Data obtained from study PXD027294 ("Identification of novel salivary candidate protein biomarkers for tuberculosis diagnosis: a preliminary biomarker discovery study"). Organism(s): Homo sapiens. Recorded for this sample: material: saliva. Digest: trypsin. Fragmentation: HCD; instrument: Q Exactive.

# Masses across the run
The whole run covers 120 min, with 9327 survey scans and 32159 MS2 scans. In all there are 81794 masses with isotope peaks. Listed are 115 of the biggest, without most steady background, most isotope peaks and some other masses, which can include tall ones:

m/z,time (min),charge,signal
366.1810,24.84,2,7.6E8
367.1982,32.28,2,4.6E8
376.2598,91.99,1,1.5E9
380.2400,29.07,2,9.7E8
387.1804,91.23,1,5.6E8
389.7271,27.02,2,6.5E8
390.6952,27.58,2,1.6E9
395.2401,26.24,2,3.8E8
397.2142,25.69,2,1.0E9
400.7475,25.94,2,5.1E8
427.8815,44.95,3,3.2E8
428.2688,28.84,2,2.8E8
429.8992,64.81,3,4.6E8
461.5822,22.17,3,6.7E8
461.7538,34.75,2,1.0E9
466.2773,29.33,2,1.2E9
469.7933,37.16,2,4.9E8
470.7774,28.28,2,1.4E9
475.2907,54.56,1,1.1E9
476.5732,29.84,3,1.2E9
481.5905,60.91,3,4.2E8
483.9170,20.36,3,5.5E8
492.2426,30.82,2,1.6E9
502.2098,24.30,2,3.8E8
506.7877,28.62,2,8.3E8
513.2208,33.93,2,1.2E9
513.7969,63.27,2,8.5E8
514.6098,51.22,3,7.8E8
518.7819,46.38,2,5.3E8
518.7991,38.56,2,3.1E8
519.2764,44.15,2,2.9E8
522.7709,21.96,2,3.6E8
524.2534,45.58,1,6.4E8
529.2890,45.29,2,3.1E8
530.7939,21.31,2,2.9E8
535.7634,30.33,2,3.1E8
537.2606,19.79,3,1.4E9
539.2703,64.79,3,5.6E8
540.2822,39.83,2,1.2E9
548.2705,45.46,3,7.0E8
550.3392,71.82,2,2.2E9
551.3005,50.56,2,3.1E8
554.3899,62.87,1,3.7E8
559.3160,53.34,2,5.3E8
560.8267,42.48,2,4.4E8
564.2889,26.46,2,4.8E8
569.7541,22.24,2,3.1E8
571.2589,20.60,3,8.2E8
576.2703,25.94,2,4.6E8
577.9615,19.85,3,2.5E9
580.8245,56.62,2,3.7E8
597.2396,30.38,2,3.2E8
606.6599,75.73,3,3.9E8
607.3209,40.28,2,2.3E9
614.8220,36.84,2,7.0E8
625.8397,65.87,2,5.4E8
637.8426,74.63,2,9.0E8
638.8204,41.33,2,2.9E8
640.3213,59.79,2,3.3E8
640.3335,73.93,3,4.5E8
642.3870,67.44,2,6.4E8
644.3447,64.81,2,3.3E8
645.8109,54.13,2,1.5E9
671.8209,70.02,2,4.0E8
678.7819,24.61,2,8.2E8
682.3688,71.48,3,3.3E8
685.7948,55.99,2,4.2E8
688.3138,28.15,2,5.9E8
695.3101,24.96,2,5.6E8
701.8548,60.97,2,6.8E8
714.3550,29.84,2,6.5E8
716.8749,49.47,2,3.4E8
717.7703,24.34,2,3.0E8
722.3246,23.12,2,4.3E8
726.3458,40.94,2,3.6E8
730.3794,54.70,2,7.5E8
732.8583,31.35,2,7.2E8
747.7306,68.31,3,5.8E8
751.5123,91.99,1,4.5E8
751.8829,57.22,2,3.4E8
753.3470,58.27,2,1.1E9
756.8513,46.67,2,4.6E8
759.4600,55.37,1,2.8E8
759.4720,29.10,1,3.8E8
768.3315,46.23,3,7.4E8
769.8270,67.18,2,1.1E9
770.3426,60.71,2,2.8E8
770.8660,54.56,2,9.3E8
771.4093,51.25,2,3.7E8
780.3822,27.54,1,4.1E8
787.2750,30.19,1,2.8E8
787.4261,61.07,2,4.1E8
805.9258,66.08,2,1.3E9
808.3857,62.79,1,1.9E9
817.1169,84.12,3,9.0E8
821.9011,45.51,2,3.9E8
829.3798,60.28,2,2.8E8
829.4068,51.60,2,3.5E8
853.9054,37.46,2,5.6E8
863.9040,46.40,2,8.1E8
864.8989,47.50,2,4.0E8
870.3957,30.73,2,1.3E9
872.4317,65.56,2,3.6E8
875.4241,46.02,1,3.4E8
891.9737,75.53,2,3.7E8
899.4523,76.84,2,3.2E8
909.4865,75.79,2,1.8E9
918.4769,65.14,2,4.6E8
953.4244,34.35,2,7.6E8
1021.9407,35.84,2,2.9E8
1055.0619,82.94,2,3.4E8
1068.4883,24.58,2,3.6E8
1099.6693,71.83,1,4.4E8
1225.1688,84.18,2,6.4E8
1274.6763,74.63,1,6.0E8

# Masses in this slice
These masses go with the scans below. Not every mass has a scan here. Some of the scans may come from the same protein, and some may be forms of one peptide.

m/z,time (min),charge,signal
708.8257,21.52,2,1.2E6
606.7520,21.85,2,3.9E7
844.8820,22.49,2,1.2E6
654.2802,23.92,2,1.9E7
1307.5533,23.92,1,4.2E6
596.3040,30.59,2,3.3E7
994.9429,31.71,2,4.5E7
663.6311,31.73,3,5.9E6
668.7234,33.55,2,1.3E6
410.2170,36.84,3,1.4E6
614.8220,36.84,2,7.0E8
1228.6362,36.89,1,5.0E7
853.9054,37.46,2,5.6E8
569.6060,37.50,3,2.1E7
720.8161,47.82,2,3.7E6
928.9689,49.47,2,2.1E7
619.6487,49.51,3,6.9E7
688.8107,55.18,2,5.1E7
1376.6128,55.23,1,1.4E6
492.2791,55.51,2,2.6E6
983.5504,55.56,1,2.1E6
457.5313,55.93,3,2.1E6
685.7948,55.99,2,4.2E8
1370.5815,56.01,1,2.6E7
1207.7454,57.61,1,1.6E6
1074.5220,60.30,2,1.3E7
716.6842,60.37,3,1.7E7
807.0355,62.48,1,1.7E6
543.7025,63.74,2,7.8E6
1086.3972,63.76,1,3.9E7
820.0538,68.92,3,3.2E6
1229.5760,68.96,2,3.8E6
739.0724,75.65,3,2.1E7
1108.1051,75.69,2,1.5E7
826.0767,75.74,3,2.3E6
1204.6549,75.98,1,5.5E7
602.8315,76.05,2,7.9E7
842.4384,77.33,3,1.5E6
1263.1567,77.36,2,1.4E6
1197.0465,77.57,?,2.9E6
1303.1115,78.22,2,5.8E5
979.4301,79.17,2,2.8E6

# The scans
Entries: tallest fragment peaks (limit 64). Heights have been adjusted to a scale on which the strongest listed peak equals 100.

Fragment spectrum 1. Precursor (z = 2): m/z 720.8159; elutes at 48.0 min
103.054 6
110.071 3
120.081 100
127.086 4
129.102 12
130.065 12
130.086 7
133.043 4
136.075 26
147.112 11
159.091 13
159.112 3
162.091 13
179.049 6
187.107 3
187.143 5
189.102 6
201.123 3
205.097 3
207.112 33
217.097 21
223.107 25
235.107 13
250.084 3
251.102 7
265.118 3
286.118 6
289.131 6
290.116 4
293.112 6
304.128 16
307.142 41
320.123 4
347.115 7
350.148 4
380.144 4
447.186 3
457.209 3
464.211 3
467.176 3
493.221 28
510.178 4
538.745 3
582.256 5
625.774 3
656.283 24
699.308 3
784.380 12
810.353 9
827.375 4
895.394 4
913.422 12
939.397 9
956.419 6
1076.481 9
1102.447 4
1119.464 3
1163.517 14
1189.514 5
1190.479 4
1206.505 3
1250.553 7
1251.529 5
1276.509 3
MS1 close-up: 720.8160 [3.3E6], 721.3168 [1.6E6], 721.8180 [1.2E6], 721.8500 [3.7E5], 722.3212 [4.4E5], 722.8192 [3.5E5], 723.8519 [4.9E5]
Hits:
1. (carb)-FSSYEKYWC(cam)K: strong
Source protein: Polymeric immunoglobulin receptor (PIGR, P01833)
Fragment assignments: {"147.112": "y1", "307.142": "y2", "493.221": "y3", "656.283": "y4", "784.380": "y5", "913.422": "y6", "457.209": "y6²⁺", "1076.481": "y7", "538.745": "y7²⁺", "1163.517": "y8", "582.256": "y8²⁺", "1250.553": "y9", "625.774": "y9²⁺", "129.102": "y1-H2O", "130.086": "y1-NH3", "289.131": "y2-H2O", "290.116": "y2-NH3", "1276.509": "b9-H2O", "223.107": "int SY-CO", "251.102": "int SY", "265.118": "int YE-CO", "293.112": "int YE", "347.115": "int WC(cam)", "350.148": "int YW", "380.144": "int SYE", "467.176": "int SSYE", "510.178": "int YWC(cam)", "120.081": "imm F", "133.043": "imm C(cam)", "136.075": "imm Y", "159.091": "imm W"}

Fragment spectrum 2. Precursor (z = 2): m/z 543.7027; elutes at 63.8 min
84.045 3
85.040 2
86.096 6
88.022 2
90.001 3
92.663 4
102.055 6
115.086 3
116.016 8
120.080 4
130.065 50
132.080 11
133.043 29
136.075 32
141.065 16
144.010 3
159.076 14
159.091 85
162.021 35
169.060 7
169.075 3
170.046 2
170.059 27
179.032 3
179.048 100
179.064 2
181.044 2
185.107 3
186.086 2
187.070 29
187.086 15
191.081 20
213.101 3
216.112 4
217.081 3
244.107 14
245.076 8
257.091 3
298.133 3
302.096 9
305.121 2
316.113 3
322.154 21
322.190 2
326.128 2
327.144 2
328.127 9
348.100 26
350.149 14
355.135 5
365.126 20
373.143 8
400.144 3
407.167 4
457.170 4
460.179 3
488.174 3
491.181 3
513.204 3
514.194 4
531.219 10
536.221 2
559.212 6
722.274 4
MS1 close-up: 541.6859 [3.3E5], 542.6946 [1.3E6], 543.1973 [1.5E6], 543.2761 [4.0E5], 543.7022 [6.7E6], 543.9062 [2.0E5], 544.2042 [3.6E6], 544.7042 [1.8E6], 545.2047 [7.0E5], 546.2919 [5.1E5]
Hits:
1. ADEGWYWC(cam): strong
Source protein: Polymeric immunoglobulin receptor (PIGR, P01833)
Fragment assignments: {"179.048": "y1", "365.126": "y2", "187.070": "b2", "316.113": "b3", "559.212": "b5", "722.274": "b6", "169.060": "b2-H2O", "159.076": "a2", "531.219": "a5", "216.112": "int GW-CO", "217.081": "int DE-CO", "244.107": "int GW", "245.076": "int DE", "302.096": "int DEG", "322.154": "int WY-CO", "350.149": "int WY", "407.167": "int GWY", "488.174": "int DEGW", "84.045": "imm E-H2O", "102.055": "imm E", "133.043": "imm C(cam)", "136.075": "imm Y", "159.091": "imm W"}

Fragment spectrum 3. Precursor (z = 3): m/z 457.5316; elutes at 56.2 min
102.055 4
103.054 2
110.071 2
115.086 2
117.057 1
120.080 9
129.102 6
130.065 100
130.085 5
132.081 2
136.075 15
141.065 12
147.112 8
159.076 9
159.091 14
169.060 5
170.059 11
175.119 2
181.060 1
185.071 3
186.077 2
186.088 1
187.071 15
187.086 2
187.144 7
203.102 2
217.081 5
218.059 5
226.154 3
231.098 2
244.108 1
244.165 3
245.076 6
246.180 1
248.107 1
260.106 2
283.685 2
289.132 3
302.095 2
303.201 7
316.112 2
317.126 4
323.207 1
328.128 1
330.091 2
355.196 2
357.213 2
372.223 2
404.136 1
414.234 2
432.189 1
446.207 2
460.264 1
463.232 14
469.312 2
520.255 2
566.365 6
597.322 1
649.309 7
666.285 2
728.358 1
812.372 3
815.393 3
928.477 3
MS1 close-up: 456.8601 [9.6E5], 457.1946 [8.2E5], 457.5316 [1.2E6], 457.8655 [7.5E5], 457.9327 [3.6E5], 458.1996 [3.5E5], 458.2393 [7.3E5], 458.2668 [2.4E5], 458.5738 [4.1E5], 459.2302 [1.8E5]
Compared with scan 2, this peptide measures about 284.18 Da heavier. Recurring here: that scan's b2 and b3. Moved by the same mass: that scan's y1 to 463.232 (y4 here), y2 to 649.309 (y5 here).
Hits:
1. ADEGWYWC(cam)GVK: very strong
Source protein: Polymeric immunoglobulin receptor (PIGR, P01833)
Fragment assignments: {"147.112": "y1", "246.180": "y2", "303.201": "y3", "463.232": "y4", "649.309": "y5", "812.372": "y6", "187.071": "b2", "316.112": "b3", "129.102": "y1-H2O", "130.085": "y1-NH3", "446.207": "y4-NH3", "169.060": "b2-H2O", "159.076": "a2", "302.095": "int DEG", "317.126": "int C(cam)GV", "404.136": "int WC(cam)G", "102.055": "imm E", "136.075": "imm Y", "159.091": "imm W"}

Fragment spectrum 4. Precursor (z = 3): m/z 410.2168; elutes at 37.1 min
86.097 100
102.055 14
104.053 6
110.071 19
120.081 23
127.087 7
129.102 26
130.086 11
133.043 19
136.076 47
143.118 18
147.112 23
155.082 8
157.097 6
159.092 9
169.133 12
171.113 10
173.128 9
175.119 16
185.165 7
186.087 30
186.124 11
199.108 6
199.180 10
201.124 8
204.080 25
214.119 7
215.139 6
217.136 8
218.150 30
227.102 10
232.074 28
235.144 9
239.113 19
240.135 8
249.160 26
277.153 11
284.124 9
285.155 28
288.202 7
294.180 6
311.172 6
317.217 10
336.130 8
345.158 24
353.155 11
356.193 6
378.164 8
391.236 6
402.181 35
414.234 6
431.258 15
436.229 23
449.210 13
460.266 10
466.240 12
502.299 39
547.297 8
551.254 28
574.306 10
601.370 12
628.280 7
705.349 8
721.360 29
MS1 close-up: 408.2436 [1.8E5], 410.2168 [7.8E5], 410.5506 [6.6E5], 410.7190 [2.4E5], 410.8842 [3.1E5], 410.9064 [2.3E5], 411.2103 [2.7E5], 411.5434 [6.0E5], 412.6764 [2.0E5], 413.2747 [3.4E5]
Hits:
1. C(cam)ALGPEVANVAK: very strong
Source protein: Polymeric immunoglobulin receptor (PIGR, P01833)
Fragment assignments: {"147.112": "y1", "218.150": "y2", "317.217": "y3", "431.258": "y4", "502.299": "y5", "601.370": "y6", "414.234": "y8²⁺", "232.074": "b2", "345.158": "b3", "402.181": "b4", "628.280": "b6", "129.102": "y1-H2O", "130.086": "y1-NH3", "201.124": "y2-NH3", "133.043": "a1", "204.080": "a2", "284.124": "int GPE", "285.155": "int VAN", "356.193": "int ANVA", "86.097": "imm L/I", "102.055": "imm E"}

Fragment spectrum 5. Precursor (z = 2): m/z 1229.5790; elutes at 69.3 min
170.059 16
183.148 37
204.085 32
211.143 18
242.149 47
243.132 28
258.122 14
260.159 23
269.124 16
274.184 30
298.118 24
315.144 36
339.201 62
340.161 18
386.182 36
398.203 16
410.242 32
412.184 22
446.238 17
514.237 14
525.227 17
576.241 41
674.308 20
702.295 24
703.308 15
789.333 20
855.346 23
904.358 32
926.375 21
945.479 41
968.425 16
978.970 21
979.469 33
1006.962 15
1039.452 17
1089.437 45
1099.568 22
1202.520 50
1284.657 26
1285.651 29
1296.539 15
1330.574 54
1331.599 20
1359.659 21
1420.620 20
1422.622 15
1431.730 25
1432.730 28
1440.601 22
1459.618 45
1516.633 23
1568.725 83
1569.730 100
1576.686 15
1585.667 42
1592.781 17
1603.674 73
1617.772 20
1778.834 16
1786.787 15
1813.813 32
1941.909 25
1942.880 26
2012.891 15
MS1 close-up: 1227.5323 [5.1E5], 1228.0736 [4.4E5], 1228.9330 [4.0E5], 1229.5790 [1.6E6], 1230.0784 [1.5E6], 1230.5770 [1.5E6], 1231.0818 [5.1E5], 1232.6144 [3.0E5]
Hits:
1. YLC(cam)GAHSDGQLQEGSPIQAWQL: very strong
Source protein: Polymeric immunoglobulin receptor (PIGR, P01833)
Fragment assignments: {"260.159": "y2", "446.238": "y3", "702.295": "b6", "789.333": "b7", "904.358": "b8", "1089.437": "b10", "1202.520": "b11", "1330.574": "b12", "1459.618": "b13", "1516.633": "b14", "1603.674": "b15", "1813.813": "b17", "2012.891": "b19", "1006.962": "b19²⁺", "242.149": "y2-H2O", "243.132": "y2-NH3", "1585.667": "b15-H2O", "674.308": "a6", "339.201": "int PIQ", "386.182": "int QAW", "514.237": "int QAWQ"}

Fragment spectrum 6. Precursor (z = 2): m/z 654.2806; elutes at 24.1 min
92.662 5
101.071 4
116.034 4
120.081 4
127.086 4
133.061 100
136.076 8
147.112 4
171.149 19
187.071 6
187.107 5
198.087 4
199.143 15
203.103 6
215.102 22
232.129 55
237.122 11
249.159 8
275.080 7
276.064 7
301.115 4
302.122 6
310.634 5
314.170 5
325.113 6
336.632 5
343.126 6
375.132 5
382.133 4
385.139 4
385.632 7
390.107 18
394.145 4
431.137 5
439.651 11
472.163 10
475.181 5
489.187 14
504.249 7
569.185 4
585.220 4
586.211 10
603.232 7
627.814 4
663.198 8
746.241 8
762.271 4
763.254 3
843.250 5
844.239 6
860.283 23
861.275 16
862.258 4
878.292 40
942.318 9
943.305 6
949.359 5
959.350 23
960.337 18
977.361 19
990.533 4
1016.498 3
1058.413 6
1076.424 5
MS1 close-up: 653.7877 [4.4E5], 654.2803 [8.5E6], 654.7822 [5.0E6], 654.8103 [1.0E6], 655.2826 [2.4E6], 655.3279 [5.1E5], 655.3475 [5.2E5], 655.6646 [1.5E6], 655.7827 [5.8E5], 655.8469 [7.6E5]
Hits:
1. QSSGENC(cam)DVVVN: very strong
Source protein: Polymeric immunoglobulin receptor (PIGR, P01833)
Fragment assignments: {"133.061": "y1", "232.129": "y2", "489.187": "b5", "603.232": "b6", "763.254": "b7", "878.292": "b8", "977.361": "b9", "1076.424": "b10", "116.034": "y1-NH3", "215.102": "y2-NH3", "314.170": "y3-NH3", "198.087": "b2-H2O", "343.126": "b4-NH3", "472.163": "b5-NH3", "585.220": "b6-H2O", "586.211": "b6-NH3", "746.241": "b7-NH3", "860.283": "b8-H2O", "861.275": "b8-NH3", "959.350": "b9-H2O", "960.337": "b9-NH3", "1058.413": "b10-H2O", "101.071": "a1", "949.359": "a9", "171.149": "int VV-CO", "187.071": "int GE", "199.143": "int VV", "275.080": "int NC(cam)", "276.064": "int C(cam)D", "301.115": "int GEN", "375.132": "int C(cam)DV", "390.107": "int NC(cam)D"}

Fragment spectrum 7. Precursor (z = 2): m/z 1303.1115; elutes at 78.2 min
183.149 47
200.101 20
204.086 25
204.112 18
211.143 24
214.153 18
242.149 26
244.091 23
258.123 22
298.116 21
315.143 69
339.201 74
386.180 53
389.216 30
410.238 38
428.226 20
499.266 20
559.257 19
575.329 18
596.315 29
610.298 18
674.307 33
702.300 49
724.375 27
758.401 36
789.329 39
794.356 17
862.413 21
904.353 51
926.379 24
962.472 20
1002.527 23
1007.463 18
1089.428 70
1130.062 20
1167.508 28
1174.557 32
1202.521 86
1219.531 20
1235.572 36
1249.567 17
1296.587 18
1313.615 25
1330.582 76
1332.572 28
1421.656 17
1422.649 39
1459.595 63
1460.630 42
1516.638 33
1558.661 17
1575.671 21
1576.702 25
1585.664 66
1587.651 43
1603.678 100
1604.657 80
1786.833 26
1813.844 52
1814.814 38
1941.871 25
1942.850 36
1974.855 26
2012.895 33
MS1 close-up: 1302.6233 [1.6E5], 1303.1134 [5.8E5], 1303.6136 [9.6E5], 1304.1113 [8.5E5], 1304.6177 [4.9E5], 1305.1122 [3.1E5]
Relative to scan 5, this peptide measures about 147.07 Da heavier. The peaks in common include scan 5's b10, b11, b12, b13, b14, b15, b17 and b19.
Hits:
1. YLC(cam)GAHSDGQLQEGSPIQAWQLF: very strong
Source protein: Polymeric immunoglobulin receptor (PIGR, P01833)
Fragment assignments: {"1002.527": "y8", "702.300": "b6", "789.329": "b7", "904.353": "b8", "1089.428": "b10", "1202.521": "b11", "1330.582": "b12", "1459.595": "b13", "1516.638": "b14", "1603.678": "b15", "1813.844": "b17", "1941.871": "b18", "2012.895": "b19", "389.216": "y3-H2O", "1585.664": "b15-H2O", "674.307": "a6", "1575.671": "a15", "339.201": "int PIQ", "386.180": "int QAW", "410.238": "int PIQA", "428.226": "int WQL", "499.266": "int IQAW", "596.315": "int PIQAW", "724.375": "int PIQAWQ"}

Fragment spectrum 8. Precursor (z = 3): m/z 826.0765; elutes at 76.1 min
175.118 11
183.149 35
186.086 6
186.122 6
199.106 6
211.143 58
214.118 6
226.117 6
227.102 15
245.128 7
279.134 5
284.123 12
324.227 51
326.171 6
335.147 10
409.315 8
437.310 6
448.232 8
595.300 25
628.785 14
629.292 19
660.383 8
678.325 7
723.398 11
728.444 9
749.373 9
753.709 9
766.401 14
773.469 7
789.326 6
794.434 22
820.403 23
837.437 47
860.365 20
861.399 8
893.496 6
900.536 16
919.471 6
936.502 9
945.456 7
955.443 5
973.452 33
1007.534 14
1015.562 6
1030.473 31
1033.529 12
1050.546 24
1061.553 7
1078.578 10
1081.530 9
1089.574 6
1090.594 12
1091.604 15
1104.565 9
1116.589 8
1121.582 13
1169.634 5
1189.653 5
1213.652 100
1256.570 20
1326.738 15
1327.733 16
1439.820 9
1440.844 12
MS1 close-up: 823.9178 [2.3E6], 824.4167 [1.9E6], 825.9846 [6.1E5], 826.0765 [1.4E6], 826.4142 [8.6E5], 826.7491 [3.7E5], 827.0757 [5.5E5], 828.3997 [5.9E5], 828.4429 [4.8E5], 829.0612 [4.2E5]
Hits:
1. GSVTFHC(cam)ALGPEVANVAK(carb)FLC(cam)R: strong
Source protein: Polymeric immunoglobulin receptor (PIGR, P01833)
Fragment assignments: {"175.118": "y1", "335.147": "y2", "448.232": "y3", "595.300": "y4", "766.401": "y5", "837.437": "y6", "936.502": "y7", "1050.546": "y8", "1121.582": "y9", "789.326": "b7", "860.365": "b8", "973.452": "b9", "1030.473": "b10", "1256.570": "b12", "628.785": "b12²⁺", "678.325": "b13²⁺", "820.403": "b16²⁺", "749.373": "y5-NH3", "919.471": "y7-NH3", "1033.529": "y8-NH3", "1104.565": "y9-NH3", "226.117": "b3-H2O", "955.443": "b9-H2O", "945.456": "a9", "284.123": "int GPE", "326.171": "int PEV", "629.292": "b12²⁺ iso1"}

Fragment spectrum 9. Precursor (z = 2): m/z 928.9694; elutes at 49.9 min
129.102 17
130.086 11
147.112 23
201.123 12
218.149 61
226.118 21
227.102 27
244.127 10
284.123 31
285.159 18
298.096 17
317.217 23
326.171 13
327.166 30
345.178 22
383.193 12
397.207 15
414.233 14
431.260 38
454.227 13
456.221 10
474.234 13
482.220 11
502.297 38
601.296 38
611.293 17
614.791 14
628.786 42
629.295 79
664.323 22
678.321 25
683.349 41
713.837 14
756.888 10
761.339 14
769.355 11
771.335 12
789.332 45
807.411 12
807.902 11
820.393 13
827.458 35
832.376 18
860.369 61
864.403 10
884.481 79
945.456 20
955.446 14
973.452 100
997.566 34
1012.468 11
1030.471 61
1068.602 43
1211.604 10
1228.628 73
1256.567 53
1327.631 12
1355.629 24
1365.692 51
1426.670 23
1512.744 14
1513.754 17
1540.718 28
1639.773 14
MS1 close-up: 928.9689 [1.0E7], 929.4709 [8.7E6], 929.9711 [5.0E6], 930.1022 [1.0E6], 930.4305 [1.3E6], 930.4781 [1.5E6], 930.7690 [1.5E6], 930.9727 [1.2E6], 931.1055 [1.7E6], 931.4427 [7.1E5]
Compared with scan 4, this peptide measures about 628.30 Da heavier. Shared peaks include scan 4's y1, y2, y3, y4 and y5. Shifted by that mass: scan 4's b2 to 860.369 (b8 here), b3 to 973.452 (b9 here), b4 to 1030.471 (b10 here), b6 to 1256.567 (b12 here).
Hits:
1. GSVTFHC(cam)ALGPEVANVAK: very strong
Source protein: Polymeric immunoglobulin receptor (PIGR, P01833)
Fragment assignments: {"147.112": "y1", "218.149": "y2", "317.217": "y3", "431.260": "y4", "502.297": "y5", "827.458": "y8", "884.481": "y9", "997.566": "y10", "1068.602": "y11", "1228.628": "y12", "1365.692": "y13", "683.349": "y13²⁺", "1512.744": "y14", "756.888": "y14²⁺", "807.411": "y15²⁺", "244.127": "b3", "345.178": "b4", "629.295": "b6", "789.332": "b7", "860.369": "b8", "973.452": "b9", "1030.471": "b10", "1256.567": "b12", "628.786": "b12²⁺", "1355.629": "b13", "678.321": "b13²⁺", "1426.670": "b14", "713.837": "b14²⁺", "1540.718": "b15", "1639.773": "b16", "820.393": "b16²⁺", "129.102": "y1-H2O", "130.086": "y1-NH3", "201.123": "y2-NH3", "414.233": "y4-NH3", "1211.604": "y12-NH3", "226.118": "b3-H2O", "327.166": "b4-H2O", "474.234": "b5-H2O", "611.293": "b6-H2O", "955.446": "b9-H2O", "1012.468": "b10-H2O", "761.339": "a7", "832.376": "a8", "945.456": "a9", "227.102": "int PE", "284.123": "int GPE", "298.096": "int HC(cam)", "326.171": "int PEV", "383.193": "int GPEV", "397.207": "int LGPE", "482.220": "int HC(cam)AL", "1513.754": "y14 iso1"}

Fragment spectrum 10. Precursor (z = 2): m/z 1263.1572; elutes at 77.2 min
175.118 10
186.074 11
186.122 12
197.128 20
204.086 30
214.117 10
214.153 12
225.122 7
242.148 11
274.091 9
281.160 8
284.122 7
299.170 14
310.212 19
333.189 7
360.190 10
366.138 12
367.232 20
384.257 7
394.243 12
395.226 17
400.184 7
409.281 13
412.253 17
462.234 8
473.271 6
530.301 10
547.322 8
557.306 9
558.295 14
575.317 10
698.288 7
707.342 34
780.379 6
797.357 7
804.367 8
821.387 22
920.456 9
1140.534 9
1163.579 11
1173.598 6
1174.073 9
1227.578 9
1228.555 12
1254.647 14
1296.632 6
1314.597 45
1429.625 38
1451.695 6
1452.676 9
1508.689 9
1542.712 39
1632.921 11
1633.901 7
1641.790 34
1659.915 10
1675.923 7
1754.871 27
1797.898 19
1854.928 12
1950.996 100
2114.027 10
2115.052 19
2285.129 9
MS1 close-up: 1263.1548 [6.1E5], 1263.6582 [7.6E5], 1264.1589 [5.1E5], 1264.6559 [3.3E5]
Hits:
1. QIGLYPVLVIDSSGYVNPNYTGR: very strong
Source protein: Polymeric immunoglobulin receptor (PIGR, P01833)
Fragment assignments: {"175.118": "y1", "333.189": "y3", "707.342": "y6", "821.387": "y7", "920.456": "y8", "1140.534": "y10", "1227.578": "y11", "1314.597": "y12", "1429.625": "y13", "1542.712": "y14", "1641.790": "y15", "1754.871": "y16", "1950.996": "y18", "2114.027": "y19", "242.148": "b2", "299.170": "b3", "412.253": "b4", "575.317": "b5", "804.367": "y7-NH3", "225.122": "b2-NH3", "281.160": "b3-H2O", "394.243": "b4-H2O", "395.226": "b4-NH3", "557.306": "b5-H2O", "558.295": "b5-NH3", "214.153": "a2", "384.257": "a4", "547.322": "a5", "1254.647": "prec-NH3²⁺", "186.122": "int VN-CO", "197.128": "int PV", "214.117": "int VN", "310.212": "int PVL", "360.190": "int YPV", "409.281": "int PVLV", "473.271": "int LYPV"}

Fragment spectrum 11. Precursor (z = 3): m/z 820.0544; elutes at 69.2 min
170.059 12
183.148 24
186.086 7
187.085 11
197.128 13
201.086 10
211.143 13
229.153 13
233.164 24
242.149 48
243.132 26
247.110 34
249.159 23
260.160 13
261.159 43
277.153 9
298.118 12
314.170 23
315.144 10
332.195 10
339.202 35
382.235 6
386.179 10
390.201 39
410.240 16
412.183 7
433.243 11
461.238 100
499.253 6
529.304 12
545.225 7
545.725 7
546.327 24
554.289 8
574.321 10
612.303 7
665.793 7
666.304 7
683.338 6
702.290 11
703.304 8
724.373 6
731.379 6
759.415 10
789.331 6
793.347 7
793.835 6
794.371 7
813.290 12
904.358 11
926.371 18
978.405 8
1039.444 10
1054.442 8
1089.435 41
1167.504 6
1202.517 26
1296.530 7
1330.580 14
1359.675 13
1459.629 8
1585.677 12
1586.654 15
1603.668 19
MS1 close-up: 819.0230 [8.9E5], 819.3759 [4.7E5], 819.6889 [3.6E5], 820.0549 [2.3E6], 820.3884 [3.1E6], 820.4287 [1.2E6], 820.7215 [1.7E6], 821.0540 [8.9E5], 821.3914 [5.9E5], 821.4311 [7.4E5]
The same neutral mass as scan 5, at another charge and at about the same time. Shared peaks include that scan's b7, b8, b10, b11, b12, b13, b15 and y2.
Hits:
1. YLC(cam)GAHSDGQLQEGSPIQAWQL: strong
Source protein: Polymeric immunoglobulin receptor (PIGR, P01833)
Fragment assignments: {"260.160": "y2", "277.153": "b2", "702.290": "b6", "789.331": "b7", "904.358": "b8", "1089.435": "b10", "545.225": "b10²⁺", "1202.517": "b11", "1330.580": "b12", "665.793": "b12²⁺", "1459.629": "b13", "1603.668": "b15", "242.149": "y2-H2O", "243.132": "y2-NH3", "1585.677": "b15-H2O", "1586.654": "b15-NH3", "793.835": "b15-NH3²⁺", "249.159": "a2", "339.202": "int PIQ", "386.179": "int QAW", "410.240": "int PIQA", "724.373": "int PIQAWQ", "545.725": "b10²⁺ iso1"}

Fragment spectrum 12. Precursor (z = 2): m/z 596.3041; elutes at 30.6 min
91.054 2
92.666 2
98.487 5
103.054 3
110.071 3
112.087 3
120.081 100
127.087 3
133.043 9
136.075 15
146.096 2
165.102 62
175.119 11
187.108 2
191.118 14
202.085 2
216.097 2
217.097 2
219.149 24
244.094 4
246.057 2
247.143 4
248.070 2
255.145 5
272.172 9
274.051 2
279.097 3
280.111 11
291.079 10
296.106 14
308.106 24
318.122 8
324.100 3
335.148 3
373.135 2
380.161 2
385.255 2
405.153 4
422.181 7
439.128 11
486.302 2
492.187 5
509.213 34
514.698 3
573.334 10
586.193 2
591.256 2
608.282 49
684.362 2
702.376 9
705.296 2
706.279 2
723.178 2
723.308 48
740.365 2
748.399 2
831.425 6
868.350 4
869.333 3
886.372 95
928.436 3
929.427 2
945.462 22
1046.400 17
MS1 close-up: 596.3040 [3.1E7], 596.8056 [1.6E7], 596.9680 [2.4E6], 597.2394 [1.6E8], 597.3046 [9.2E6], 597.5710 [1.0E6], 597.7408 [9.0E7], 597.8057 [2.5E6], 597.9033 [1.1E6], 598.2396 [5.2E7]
Hits:
1. FVNEESTIPR: very strong
Source protein: Polymeric immunoglobulin receptor (PIGR, P01833)
Fragment assignments: {"175.119": "y1", "272.172": "y2", "385.255": "y3", "486.302": "y4", "573.334": "y5", "702.376": "y6", "831.425": "y7", "945.462": "y8", "247.143": "b2", "255.145": "y2-NH3", "684.362": "y6-H2O", "928.436": "y8-NH3", "219.149": "a2", "373.135": "int NEE", "112.087": "imm R-NH3", "120.081": "imm F"}

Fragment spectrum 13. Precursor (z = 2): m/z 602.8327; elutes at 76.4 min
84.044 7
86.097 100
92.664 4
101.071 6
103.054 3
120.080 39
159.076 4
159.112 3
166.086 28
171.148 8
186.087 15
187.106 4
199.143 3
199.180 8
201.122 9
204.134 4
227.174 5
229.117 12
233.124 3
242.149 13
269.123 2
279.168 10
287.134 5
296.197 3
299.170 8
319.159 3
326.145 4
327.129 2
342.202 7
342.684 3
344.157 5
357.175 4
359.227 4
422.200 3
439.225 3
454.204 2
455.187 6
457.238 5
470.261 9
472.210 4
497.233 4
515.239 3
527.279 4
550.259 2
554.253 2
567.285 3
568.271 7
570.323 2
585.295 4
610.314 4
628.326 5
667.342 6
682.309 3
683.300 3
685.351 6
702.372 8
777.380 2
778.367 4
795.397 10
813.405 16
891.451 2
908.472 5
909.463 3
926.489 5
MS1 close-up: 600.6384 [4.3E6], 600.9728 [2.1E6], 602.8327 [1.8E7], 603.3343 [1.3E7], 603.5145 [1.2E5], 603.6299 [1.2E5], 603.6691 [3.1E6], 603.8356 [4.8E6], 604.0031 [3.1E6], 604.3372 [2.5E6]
Hits:
1. LDIQGTGQLLF: very strong
Source protein: Polymeric immunoglobulin receptor (PIGR, P01833)
Fragment assignments: {"166.086": "y1", "279.168": "y2", "229.117": "b2", "342.202": "b3", "470.261": "b4", "527.279": "b5", "628.326": "b6", "685.351": "b7", "813.405": "b8", "926.489": "b9", "610.314": "b6-H2O", "667.342": "b7-H2O", "795.397": "b8-H2O", "908.472": "b9-H2O", "909.463": "b9-NH3", "201.122": "a2", "159.076": "int GT", "186.087": "int QG", "199.180": "int LL-CO", "227.174": "int LL", "242.149": "int IQ", "269.123": "int QGT-H2O", "287.134": "int QGT", "299.170": "int IQG", "344.157": "int QGTG", "357.175": "int DIQ", "84.044": "imm Q-NH3", "86.097": "imm L/I", "101.071": "imm Q", "120.080": "imm F"}

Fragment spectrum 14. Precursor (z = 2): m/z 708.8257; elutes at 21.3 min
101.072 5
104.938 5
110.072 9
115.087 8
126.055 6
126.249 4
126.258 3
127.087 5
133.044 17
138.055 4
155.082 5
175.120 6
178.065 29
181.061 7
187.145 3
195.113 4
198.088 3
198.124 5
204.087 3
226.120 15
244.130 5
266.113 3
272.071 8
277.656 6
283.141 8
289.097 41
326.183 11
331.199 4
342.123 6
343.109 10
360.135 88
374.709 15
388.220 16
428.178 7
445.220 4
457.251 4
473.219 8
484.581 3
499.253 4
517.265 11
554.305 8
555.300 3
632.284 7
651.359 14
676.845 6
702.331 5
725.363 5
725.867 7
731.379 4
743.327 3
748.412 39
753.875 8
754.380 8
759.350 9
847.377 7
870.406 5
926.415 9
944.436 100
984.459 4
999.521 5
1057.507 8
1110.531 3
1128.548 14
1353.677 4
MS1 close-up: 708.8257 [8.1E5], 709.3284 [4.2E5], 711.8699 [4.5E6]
Hits:
1. C(cam)QALPSQDEGPSK: very strong
Source protein: Polymeric immunoglobulin receptor (PIGR, P01833)
Fragment assignments: {"331.199": "y3", "388.220": "y4", "517.265": "y5", "632.284": "y6", "847.377": "y8", "944.436": "y9", "1128.548": "y11", "289.097": "b2", "360.135": "b3", "473.219": "b4", "499.253": "y5-H2O", "743.327": "y7-NH3", "272.071": "b2-NH3", "342.123": "b3-H2O", "343.109": "b3-NH3", "133.044": "a1", "127.087": "int GP-CO", "155.082": "int GP", "428.178": "int PSQD", "101.072": "imm Q"}

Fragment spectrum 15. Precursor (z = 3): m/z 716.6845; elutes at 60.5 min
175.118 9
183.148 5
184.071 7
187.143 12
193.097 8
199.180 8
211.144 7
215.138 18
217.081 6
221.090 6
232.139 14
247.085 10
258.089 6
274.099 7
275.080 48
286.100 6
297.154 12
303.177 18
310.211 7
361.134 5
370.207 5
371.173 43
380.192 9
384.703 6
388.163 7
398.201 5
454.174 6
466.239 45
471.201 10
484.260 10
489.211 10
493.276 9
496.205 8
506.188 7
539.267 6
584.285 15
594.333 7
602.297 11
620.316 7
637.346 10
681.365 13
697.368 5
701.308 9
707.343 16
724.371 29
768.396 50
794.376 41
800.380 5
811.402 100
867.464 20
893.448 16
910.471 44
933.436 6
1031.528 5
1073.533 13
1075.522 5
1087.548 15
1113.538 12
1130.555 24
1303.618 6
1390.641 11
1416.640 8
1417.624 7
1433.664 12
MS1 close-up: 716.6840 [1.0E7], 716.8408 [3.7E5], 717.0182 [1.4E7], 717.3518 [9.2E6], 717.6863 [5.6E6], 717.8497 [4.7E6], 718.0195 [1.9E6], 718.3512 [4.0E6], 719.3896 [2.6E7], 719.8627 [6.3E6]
Hits:
1. GGC(cam)ITLISSEGYVSSK(carb)YAGR: strong
Source protein: Polymeric immunoglobulin receptor (PIGR, P01833)
Fragment assignments: {"175.118": "y1", "232.139": "y2", "303.177": "y3", "466.239": "y4", "637.346": "y5", "724.371": "y6", "811.402": "y7", "910.471": "y8", "1073.533": "y9", "1130.555": "y10", "1433.664": "y13", "275.080": "b3", "388.163": "b4", "489.211": "b5", "602.297": "b6", "620.316": "y5-NH3", "707.343": "y6-NH3", "794.376": "y7-NH3", "893.448": "y8-NH3", "1113.538": "y10-NH3", "1416.640": "y13-NH3", "471.201": "b5-H2O", "584.285": "b6-H2O", "697.368": "b7-H2O", "247.085": "a3", "187.143": "int IT-CO", "193.097": "int GY-CO", "215.138": "int IT", "217.081": "int SE", "221.090": "int GY", "361.134": "int SSEG"}

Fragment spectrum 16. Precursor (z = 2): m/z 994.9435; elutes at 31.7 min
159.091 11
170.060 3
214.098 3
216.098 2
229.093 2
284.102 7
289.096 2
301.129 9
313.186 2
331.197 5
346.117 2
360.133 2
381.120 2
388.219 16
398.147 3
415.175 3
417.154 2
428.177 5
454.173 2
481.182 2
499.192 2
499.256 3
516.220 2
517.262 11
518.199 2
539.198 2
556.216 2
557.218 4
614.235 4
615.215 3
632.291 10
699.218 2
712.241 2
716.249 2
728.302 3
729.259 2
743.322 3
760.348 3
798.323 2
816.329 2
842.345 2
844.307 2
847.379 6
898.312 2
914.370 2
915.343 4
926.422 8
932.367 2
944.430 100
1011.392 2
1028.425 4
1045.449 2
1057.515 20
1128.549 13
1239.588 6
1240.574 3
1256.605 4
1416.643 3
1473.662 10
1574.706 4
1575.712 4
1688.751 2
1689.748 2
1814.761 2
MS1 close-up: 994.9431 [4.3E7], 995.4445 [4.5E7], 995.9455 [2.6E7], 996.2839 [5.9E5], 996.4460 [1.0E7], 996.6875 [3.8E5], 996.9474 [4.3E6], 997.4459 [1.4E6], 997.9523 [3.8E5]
Against scan 14, this peptide measures about 572.24 Da heavier. Recurring here: that scan's y3, y4, y5, y6, y8, y9 and y11. Moved by the same mass: that scan's b3 to 932.367 (b8 here), b4 to 1045.449 (b9 here).
Hits:
1. WNNTGC(cam)QALPSQDEGPSK: very strong
Source protein: Polymeric immunoglobulin receptor (PIGR, P01833)
Fragment assignments: {"331.197": "y3", "388.219": "y4", "517.262": "y5", "632.291": "y6", "760.348": "y7", "847.379": "y8", "944.430": "y9", "1057.515": "y10", "1128.549": "y11", "1256.605": "y12", "1416.643": "y13", "1473.662": "y14", "1574.706": "y15", "1688.751": "y16", "301.129": "b2", "415.175": "b3", "516.220": "b4", "932.367": "b8", "1045.449": "b9", "313.186": "y3-H2O", "499.256": "y5-H2O", "743.322": "y7-NH3", "926.422": "y9-H2O", "1239.588": "y12-NH3", "284.102": "b2-NH3", "398.147": "b3-NH3", "499.192": "b4-NH3", "556.216": "b5-NH3", "716.249": "b6-NH3", "844.307": "b7-NH3", "915.343": "b8-NH3", "1028.425": "b9-NH3", "216.098": "int NT", "229.093": "int NN", "289.096": "int C(cam)Q", "346.117": "int GC(cam)Q", "360.133": "int C(cam)QA", "417.154": "int GC(cam)QA", "428.177": "int PSQD", "557.218": "int PSQDE", "159.091": "imm W", "1575.712": "y15 iso1", "1689.748": "y16 iso1"}

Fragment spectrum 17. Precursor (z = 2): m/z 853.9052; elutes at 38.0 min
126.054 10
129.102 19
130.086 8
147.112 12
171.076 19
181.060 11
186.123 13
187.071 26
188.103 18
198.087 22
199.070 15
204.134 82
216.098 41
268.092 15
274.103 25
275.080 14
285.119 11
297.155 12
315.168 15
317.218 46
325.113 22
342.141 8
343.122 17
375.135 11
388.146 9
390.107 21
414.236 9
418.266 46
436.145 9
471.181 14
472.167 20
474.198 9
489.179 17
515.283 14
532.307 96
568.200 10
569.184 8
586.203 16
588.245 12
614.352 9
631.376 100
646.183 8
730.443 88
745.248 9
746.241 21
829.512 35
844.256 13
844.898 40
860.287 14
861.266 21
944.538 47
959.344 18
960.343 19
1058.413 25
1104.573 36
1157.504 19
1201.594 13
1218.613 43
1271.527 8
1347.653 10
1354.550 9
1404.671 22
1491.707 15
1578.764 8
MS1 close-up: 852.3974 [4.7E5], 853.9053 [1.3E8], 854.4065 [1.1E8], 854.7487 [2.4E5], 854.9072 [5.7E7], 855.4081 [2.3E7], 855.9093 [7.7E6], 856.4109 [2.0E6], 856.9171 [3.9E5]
Hits:
1. QSSGENC(cam)DVVVNTLGK: very strong
Source protein: Polymeric immunoglobulin receptor (PIGR, P01833)
Fragment assignments: {"147.112": "y1", "204.134": "y2", "317.218": "y3", "418.266": "y4", "532.307": "y5", "631.376": "y6", "730.443": "y7", "829.512": "y8", "944.538": "y9", "1104.573": "y10", "1218.613": "y11", "1347.653": "y12", "1404.671": "y13", "1491.707": "y14", "216.098": "b2", "129.102": "y1-H2O", "130.086": "y1-NH3", "186.123": "y2-H2O", "515.283": "y5-NH3", "614.352": "y6-NH3", "1201.594": "y11-NH3", "198.087": "b2-H2O", "199.070": "b2-NH3", "285.119": "b3-H2O", "342.141": "b4-H2O", "343.122": "b4-NH3", "471.181": "b5-H2O", "472.167": "b5-NH3", "586.203": "b6-NH3", "745.248": "b7-H2O", "746.241": "b7-NH3", "860.287": "b8-H2O", "861.266": "b8-NH3", "959.344": "b9-H2O", "1058.413": "b10-H2O", "1271.527": "b12-H2O", "188.103": "a2", "844.898": "prec-H2O²⁺", "187.071": "int GE", "274.103": "int SGE", "275.080": "int NC(cam)", "297.155": "int VNT-H2O", "315.168": "int VNT", "375.135": "int C(cam)DV", "388.146": "int SGEN", "390.107": "int NC(cam)D", "414.236": "int VVNT", "474.198": "int C(cam)DVV", "960.343": "b9-H2O iso1"}

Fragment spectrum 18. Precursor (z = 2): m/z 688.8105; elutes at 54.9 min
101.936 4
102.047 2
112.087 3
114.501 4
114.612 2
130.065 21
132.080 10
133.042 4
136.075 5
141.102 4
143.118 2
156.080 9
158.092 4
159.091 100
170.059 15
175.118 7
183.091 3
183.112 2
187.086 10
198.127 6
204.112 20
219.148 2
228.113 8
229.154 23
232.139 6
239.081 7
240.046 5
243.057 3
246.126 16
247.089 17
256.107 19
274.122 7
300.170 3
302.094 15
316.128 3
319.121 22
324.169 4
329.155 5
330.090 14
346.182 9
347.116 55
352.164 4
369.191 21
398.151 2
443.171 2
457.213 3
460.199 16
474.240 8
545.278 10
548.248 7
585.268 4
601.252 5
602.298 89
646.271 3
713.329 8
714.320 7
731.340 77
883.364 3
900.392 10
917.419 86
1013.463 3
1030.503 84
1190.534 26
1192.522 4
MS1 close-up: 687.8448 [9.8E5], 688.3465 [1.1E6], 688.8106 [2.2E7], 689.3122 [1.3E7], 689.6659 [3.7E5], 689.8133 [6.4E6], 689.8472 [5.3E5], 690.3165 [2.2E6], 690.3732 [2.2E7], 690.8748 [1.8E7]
Hits:
1. WC(cam)LWEGAQNGR: very strong
Source protein: Polymeric immunoglobulin receptor (PIGR, P01833)
Fragment assignments: {"175.118": "y1", "232.139": "y2", "346.182": "y3", "474.240": "y4", "545.278": "y5", "602.298": "y6", "731.340": "y7", "917.419": "y8", "1030.503": "y9", "1190.534": "y10", "347.116": "b2", "460.199": "b3", "158.092": "y1-NH3", "329.155": "y3-NH3", "457.213": "y4-NH3", "585.268": "y6-NH3", "713.329": "y7-H2O", "714.320": "y7-NH3", "900.392": "y8-NH3", "319.121": "a2", "246.126": "int C(cam)L-CO", "274.122": "int C(cam)L", "300.170": "int LW", "316.128": "int WE", "112.087": "imm R-NH3", "133.042": "imm C(cam)", "159.091": "imm W"}

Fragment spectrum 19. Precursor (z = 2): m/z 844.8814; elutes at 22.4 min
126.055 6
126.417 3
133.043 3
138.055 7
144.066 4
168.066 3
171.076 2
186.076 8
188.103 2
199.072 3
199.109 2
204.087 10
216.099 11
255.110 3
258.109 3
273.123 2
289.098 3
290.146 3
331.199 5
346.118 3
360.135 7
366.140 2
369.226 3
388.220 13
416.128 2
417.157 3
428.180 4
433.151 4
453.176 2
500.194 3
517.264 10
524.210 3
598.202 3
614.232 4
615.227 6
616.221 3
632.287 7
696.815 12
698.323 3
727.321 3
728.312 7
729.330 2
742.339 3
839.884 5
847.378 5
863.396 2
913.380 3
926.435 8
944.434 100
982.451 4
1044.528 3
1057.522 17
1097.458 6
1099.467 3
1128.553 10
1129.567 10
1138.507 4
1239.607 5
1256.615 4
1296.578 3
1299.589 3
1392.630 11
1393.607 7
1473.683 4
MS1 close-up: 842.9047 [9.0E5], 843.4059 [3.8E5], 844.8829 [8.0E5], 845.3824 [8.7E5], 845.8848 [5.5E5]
Against scan 14, this peptide measures about 272.11 Da heavier. The peaks in common include scan 14's y3, y4, y5, y6, y8, y9 and y11.
Hits:
1. NTGC(cam)QALPSQDEGPSK: very strong
Source protein: Polymeric immunoglobulin receptor (PIGR, P01833)
Fragment assignments: {"331.199": "y3", "388.220": "y4", "517.264": "y5", "632.287": "y6", "847.378": "y8", "944.434": "y9", "1057.522": "y10", "1128.553": "y11", "1256.615": "y12", "1473.683": "y14", "216.099": "b2", "273.123": "b3", "433.151": "b4", "742.339": "y7-H2O", "926.435": "y9-H2O", "199.072": "b2-NH3", "255.110": "b3-H2O", "416.128": "b4-NH3", "614.232": "b6-H2O", "615.227": "b6-NH3", "727.321": "b7-H2O", "728.312": "b7-NH3", "188.103": "a2", "289.098": "int C(cam)Q", "346.118": "int GC(cam)Q", "360.135": "int C(cam)QA", "417.157": "int GC(cam)QA", "428.180": "int PSQD", "133.043": "imm C(cam)"}

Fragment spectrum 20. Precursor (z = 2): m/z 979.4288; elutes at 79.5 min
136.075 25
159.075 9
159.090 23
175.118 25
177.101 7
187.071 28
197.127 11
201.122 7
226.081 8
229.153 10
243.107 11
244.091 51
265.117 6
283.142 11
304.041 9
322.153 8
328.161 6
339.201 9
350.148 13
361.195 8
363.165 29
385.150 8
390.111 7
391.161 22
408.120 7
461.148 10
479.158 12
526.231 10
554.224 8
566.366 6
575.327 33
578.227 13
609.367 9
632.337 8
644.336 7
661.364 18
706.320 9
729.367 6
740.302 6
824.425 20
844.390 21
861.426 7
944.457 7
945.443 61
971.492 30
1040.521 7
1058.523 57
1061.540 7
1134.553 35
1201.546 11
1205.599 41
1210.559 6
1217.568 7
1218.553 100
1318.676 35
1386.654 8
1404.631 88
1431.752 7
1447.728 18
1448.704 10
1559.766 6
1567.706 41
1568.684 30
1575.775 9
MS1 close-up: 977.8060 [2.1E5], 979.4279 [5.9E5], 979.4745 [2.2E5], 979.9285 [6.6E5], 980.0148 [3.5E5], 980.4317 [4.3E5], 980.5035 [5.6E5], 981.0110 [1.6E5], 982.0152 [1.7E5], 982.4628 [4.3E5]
Hits:
1. DAGFYWC(cam)LTN(-nh3)GDTLWR: moderate
Source protein: Polymeric immunoglobulin receptor (PIGR, P01833), if the peptide is right
Fragment assignments: {"175.118": "y1", "361.195": "y2", "575.327": "y4", "844.390": "y7", "945.443": "y8", "1058.523": "y9", "1218.553": "y10", "1404.631": "y11", "1567.706": "y12", "187.071": "b2", "244.091": "b3", "391.161": "b4", "554.224": "b5", "740.302": "b6", "729.367": "y6-H2O", "1040.521": "y9-H2O", "226.081": "b3-H2O", "159.075": "a2", "363.165": "a4", "526.231": "a5", "322.153": "int YW-CO", "350.148": "int YW", "136.075": "imm Y", "159.090": "imm W"}

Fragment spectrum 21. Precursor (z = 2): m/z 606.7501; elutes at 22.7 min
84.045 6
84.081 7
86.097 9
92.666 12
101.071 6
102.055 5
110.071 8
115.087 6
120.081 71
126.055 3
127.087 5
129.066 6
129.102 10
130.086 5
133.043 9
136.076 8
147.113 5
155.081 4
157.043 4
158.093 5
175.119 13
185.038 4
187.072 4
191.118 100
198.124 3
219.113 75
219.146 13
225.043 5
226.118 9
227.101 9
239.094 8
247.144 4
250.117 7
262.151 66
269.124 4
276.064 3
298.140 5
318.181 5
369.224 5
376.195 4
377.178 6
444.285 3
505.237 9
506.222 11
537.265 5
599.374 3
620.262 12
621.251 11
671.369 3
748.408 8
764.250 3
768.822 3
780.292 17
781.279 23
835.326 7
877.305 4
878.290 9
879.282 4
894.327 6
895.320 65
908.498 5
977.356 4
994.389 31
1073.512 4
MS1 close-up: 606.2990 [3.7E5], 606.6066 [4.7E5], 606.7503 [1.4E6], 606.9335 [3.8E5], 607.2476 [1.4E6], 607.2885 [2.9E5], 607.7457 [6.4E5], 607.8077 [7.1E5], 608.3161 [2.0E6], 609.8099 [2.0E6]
Hits:
1. AFVNC(cam)DEN(deam)SR: very strong
Source protein: Polymeric immunoglobulin receptor (PIGR, P01833)
Fragment assignments: {"175.119": "y1", "262.151": "y2", "377.178": "y3", "506.222": "y4", "621.251": "y5", "781.279": "y6", "895.320": "y7", "994.389": "y8", "219.113": "b2", "318.181": "b3", "158.093": "y1-NH3", "764.250": "y6-NH3", "877.305": "y7-H2O", "878.290": "y7-NH3", "977.356": "y8-NH3", "191.118": "a2", "247.144": "int FV", "276.064": "int C(cam)D", "84.045": "imm E-H2O", "102.055": "imm E", "120.081": "imm F", "133.043": "imm C(cam)"}

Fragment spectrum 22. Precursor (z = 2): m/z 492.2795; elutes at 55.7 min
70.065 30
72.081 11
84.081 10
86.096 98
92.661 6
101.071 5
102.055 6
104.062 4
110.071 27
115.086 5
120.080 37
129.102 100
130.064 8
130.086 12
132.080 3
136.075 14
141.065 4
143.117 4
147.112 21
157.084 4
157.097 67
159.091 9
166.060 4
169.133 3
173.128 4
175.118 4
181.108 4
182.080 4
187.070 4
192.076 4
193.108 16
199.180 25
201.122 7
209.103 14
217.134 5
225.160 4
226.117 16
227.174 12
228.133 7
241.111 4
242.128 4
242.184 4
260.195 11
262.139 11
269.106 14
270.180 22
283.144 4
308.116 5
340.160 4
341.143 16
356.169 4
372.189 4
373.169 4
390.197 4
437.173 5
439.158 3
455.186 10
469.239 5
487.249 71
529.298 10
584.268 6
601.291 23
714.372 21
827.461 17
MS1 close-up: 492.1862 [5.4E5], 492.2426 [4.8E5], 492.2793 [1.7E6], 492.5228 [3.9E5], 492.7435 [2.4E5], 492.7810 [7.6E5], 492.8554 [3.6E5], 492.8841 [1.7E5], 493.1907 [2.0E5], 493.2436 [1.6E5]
Hits:
1. (carb)-ILLNPQDK: strong
Source protein: Polymeric immunoglobulin receptor (PIGR, P01833)
Fragment assignments: {"147.112": "y1", "262.139": "y2", "390.197": "y3", "487.249": "y4", "601.291": "y5", "714.372": "y6", "827.461": "y7", "157.097": "b1", "270.180": "b2", "130.086": "y1-NH3", "372.189": "y3-H2O", "373.169": "y3-NH3", "469.239": "y4-H2O", "584.268": "y5-NH3", "129.102": "a1", "242.184": "a2", "199.180": "int LL-CO", "226.117": "int PQ", "227.174": "int LL", "228.133": "int LN", "340.160": "int NPQ", "341.143": "int PQD", "455.186": "int NPQD", "70.065": "imm P", "84.081": "imm K-NH3", "86.096": "imm L/I", "101.071": "imm Q"}

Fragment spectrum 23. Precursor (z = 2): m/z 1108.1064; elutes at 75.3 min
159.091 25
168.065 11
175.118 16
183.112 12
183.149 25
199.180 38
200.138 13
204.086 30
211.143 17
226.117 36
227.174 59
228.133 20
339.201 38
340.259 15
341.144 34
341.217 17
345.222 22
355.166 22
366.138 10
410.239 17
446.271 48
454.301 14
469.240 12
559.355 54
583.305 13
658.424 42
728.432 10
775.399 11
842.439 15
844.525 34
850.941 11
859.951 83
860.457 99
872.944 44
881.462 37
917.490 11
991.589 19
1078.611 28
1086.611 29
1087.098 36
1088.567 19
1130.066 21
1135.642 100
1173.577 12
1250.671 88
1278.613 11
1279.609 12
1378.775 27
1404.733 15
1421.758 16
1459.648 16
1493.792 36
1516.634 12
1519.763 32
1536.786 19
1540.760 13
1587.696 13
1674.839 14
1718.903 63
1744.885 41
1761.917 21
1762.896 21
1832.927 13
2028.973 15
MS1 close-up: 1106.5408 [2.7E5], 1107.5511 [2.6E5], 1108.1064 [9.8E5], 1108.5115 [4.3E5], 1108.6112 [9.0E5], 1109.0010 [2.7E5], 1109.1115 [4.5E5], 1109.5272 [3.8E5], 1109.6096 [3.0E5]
Hits:
1. ILLNPQDK(carb)DGSFSVVITGLR: strong
Source protein: Polymeric immunoglobulin receptor (PIGR, P01833)
Fragment assignments: {"175.118": "y1", "345.222": "y3", "446.271": "y4", "559.355": "y5", "658.424": "y6", "844.525": "y8", "991.589": "y9", "1078.611": "y10", "1135.642": "y11", "1250.671": "y12", "1421.758": "y13", "1536.786": "y14", "1761.917": "y16", "881.462": "y16²⁺", "227.174": "b2", "340.259": "b3", "454.301": "b4", "1404.733": "y13-NH3", "1519.763": "y14-NH3", "1744.885": "y16-NH3", "872.944": "y16-NH3²⁺", "1540.760": "b14-NH3", "199.180": "a2", "200.138": "int LN-CO", "226.117": "int PQ", "228.133": "int LN", "341.144": "int PQD", "341.217": "int LLN"}

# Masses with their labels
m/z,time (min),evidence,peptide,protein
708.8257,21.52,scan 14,C(cam)QALPSQDEGPSK,PIGR
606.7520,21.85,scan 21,AFVNC(cam)DEN(deam)SR,PIGR
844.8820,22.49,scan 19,NTGC(cam)QALPSQDEGPSK,PIGR
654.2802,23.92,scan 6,QSSGENC(cam)DVVVN,PIGR
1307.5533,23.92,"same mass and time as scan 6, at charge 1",QSSGENC(cam)DVVVN,PIGR
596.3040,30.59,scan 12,FVNEESTIPR,PIGR
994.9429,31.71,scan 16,WNNTGC(cam)QALPSQDEGPSK,PIGR
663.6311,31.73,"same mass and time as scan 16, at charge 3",WNNTGC(cam)QALPSQDEGPSK,PIGR
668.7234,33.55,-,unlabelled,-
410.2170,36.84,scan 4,C(cam)ALGPEVANVAK,PIGR
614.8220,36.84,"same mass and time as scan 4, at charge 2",C(cam)ALGPEVANVAK,PIGR
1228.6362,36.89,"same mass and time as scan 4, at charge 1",C(cam)ALGPEVANVAK,PIGR
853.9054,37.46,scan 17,QSSGENC(cam)DVVVNTLGK,PIGR
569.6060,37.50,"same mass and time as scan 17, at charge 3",QSSGENC(cam)DVVVNTLGK,PIGR
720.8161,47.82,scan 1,(carb)-FSSYEKYWC(cam)K,PIGR
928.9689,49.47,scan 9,GSVTFHC(cam)ALGPEVANVAK,PIGR
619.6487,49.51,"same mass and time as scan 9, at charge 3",GSVTFHC(cam)ALGPEVANVAK,PIGR
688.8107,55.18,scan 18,WC(cam)LWEGAQNGR,PIGR
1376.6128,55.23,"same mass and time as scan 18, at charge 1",WC(cam)LWEGAQNGR,PIGR
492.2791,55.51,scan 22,(carb)-ILLNPQDK,PIGR
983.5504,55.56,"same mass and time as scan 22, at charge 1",(carb)-ILLNPQDK,PIGR
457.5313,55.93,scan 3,ADEGWYWC(cam)GVK,PIGR
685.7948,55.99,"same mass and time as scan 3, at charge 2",ADEGWYWC(cam)GVK,PIGR
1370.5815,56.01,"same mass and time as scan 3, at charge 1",ADEGWYWC(cam)GVK,PIGR
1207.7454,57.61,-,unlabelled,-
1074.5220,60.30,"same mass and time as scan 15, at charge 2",GGC(cam)ITLISSEGYVSSK(carb)YAGR,PIGR
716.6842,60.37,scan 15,GGC(cam)ITLISSEGYVSSK(carb)YAGR,PIGR
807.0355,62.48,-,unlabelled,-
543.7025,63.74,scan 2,ADEGWYWC(cam),PIGR
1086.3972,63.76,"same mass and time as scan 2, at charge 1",ADEGWYWC(cam),PIGR
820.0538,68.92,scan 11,YLC(cam)GAHSDGQLQEGSPIQAWQL,PIGR
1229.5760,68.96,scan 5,YLC(cam)GAHSDGQLQEGSPIQAWQL,PIGR
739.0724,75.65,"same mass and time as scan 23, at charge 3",ILLNPQDK(carb)DGSFSVVITGLR,PIGR
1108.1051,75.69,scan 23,ILLNPQDK(carb)DGSFSVVITGLR,PIGR
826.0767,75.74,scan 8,GSVTFHC(cam)ALGPEVANVAK(carb)FLC(cam)R,PIGR
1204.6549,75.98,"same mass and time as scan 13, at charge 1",LDIQGTGQLLF,PIGR
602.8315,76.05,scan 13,LDIQGTGQLLF,PIGR
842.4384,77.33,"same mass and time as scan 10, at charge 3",QIGLYPVLVIDSSGYVNPNYTGR,PIGR
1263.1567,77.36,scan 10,QIGLYPVLVIDSSGYVNPNYTGR,PIGR
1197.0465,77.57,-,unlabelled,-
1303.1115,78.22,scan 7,YLC(cam)GAHSDGQLQEGSPIQAWQLF,PIGR
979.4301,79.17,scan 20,DAGFYWC(cam)LTN(-nh3)GDTLWR (uncertain),"PIGR, if the peptide is right"

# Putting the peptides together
- Scans 1, 2, 3, 4, 5, 6, 7, 8, 9, 10, 11, 12, 13, 14, 15, 16, 17, 18, 19, 21, 22 and 23: 21 peptides of Polymeric immunoglobulin receptor (PIGR, P01833). These scans cover residues 62-81, 168-190, 193-203, 251-288, 297-316, 323-354, 384-394, 488-525 and 537-547 of its 764 residues. Scan 20 may belong here too.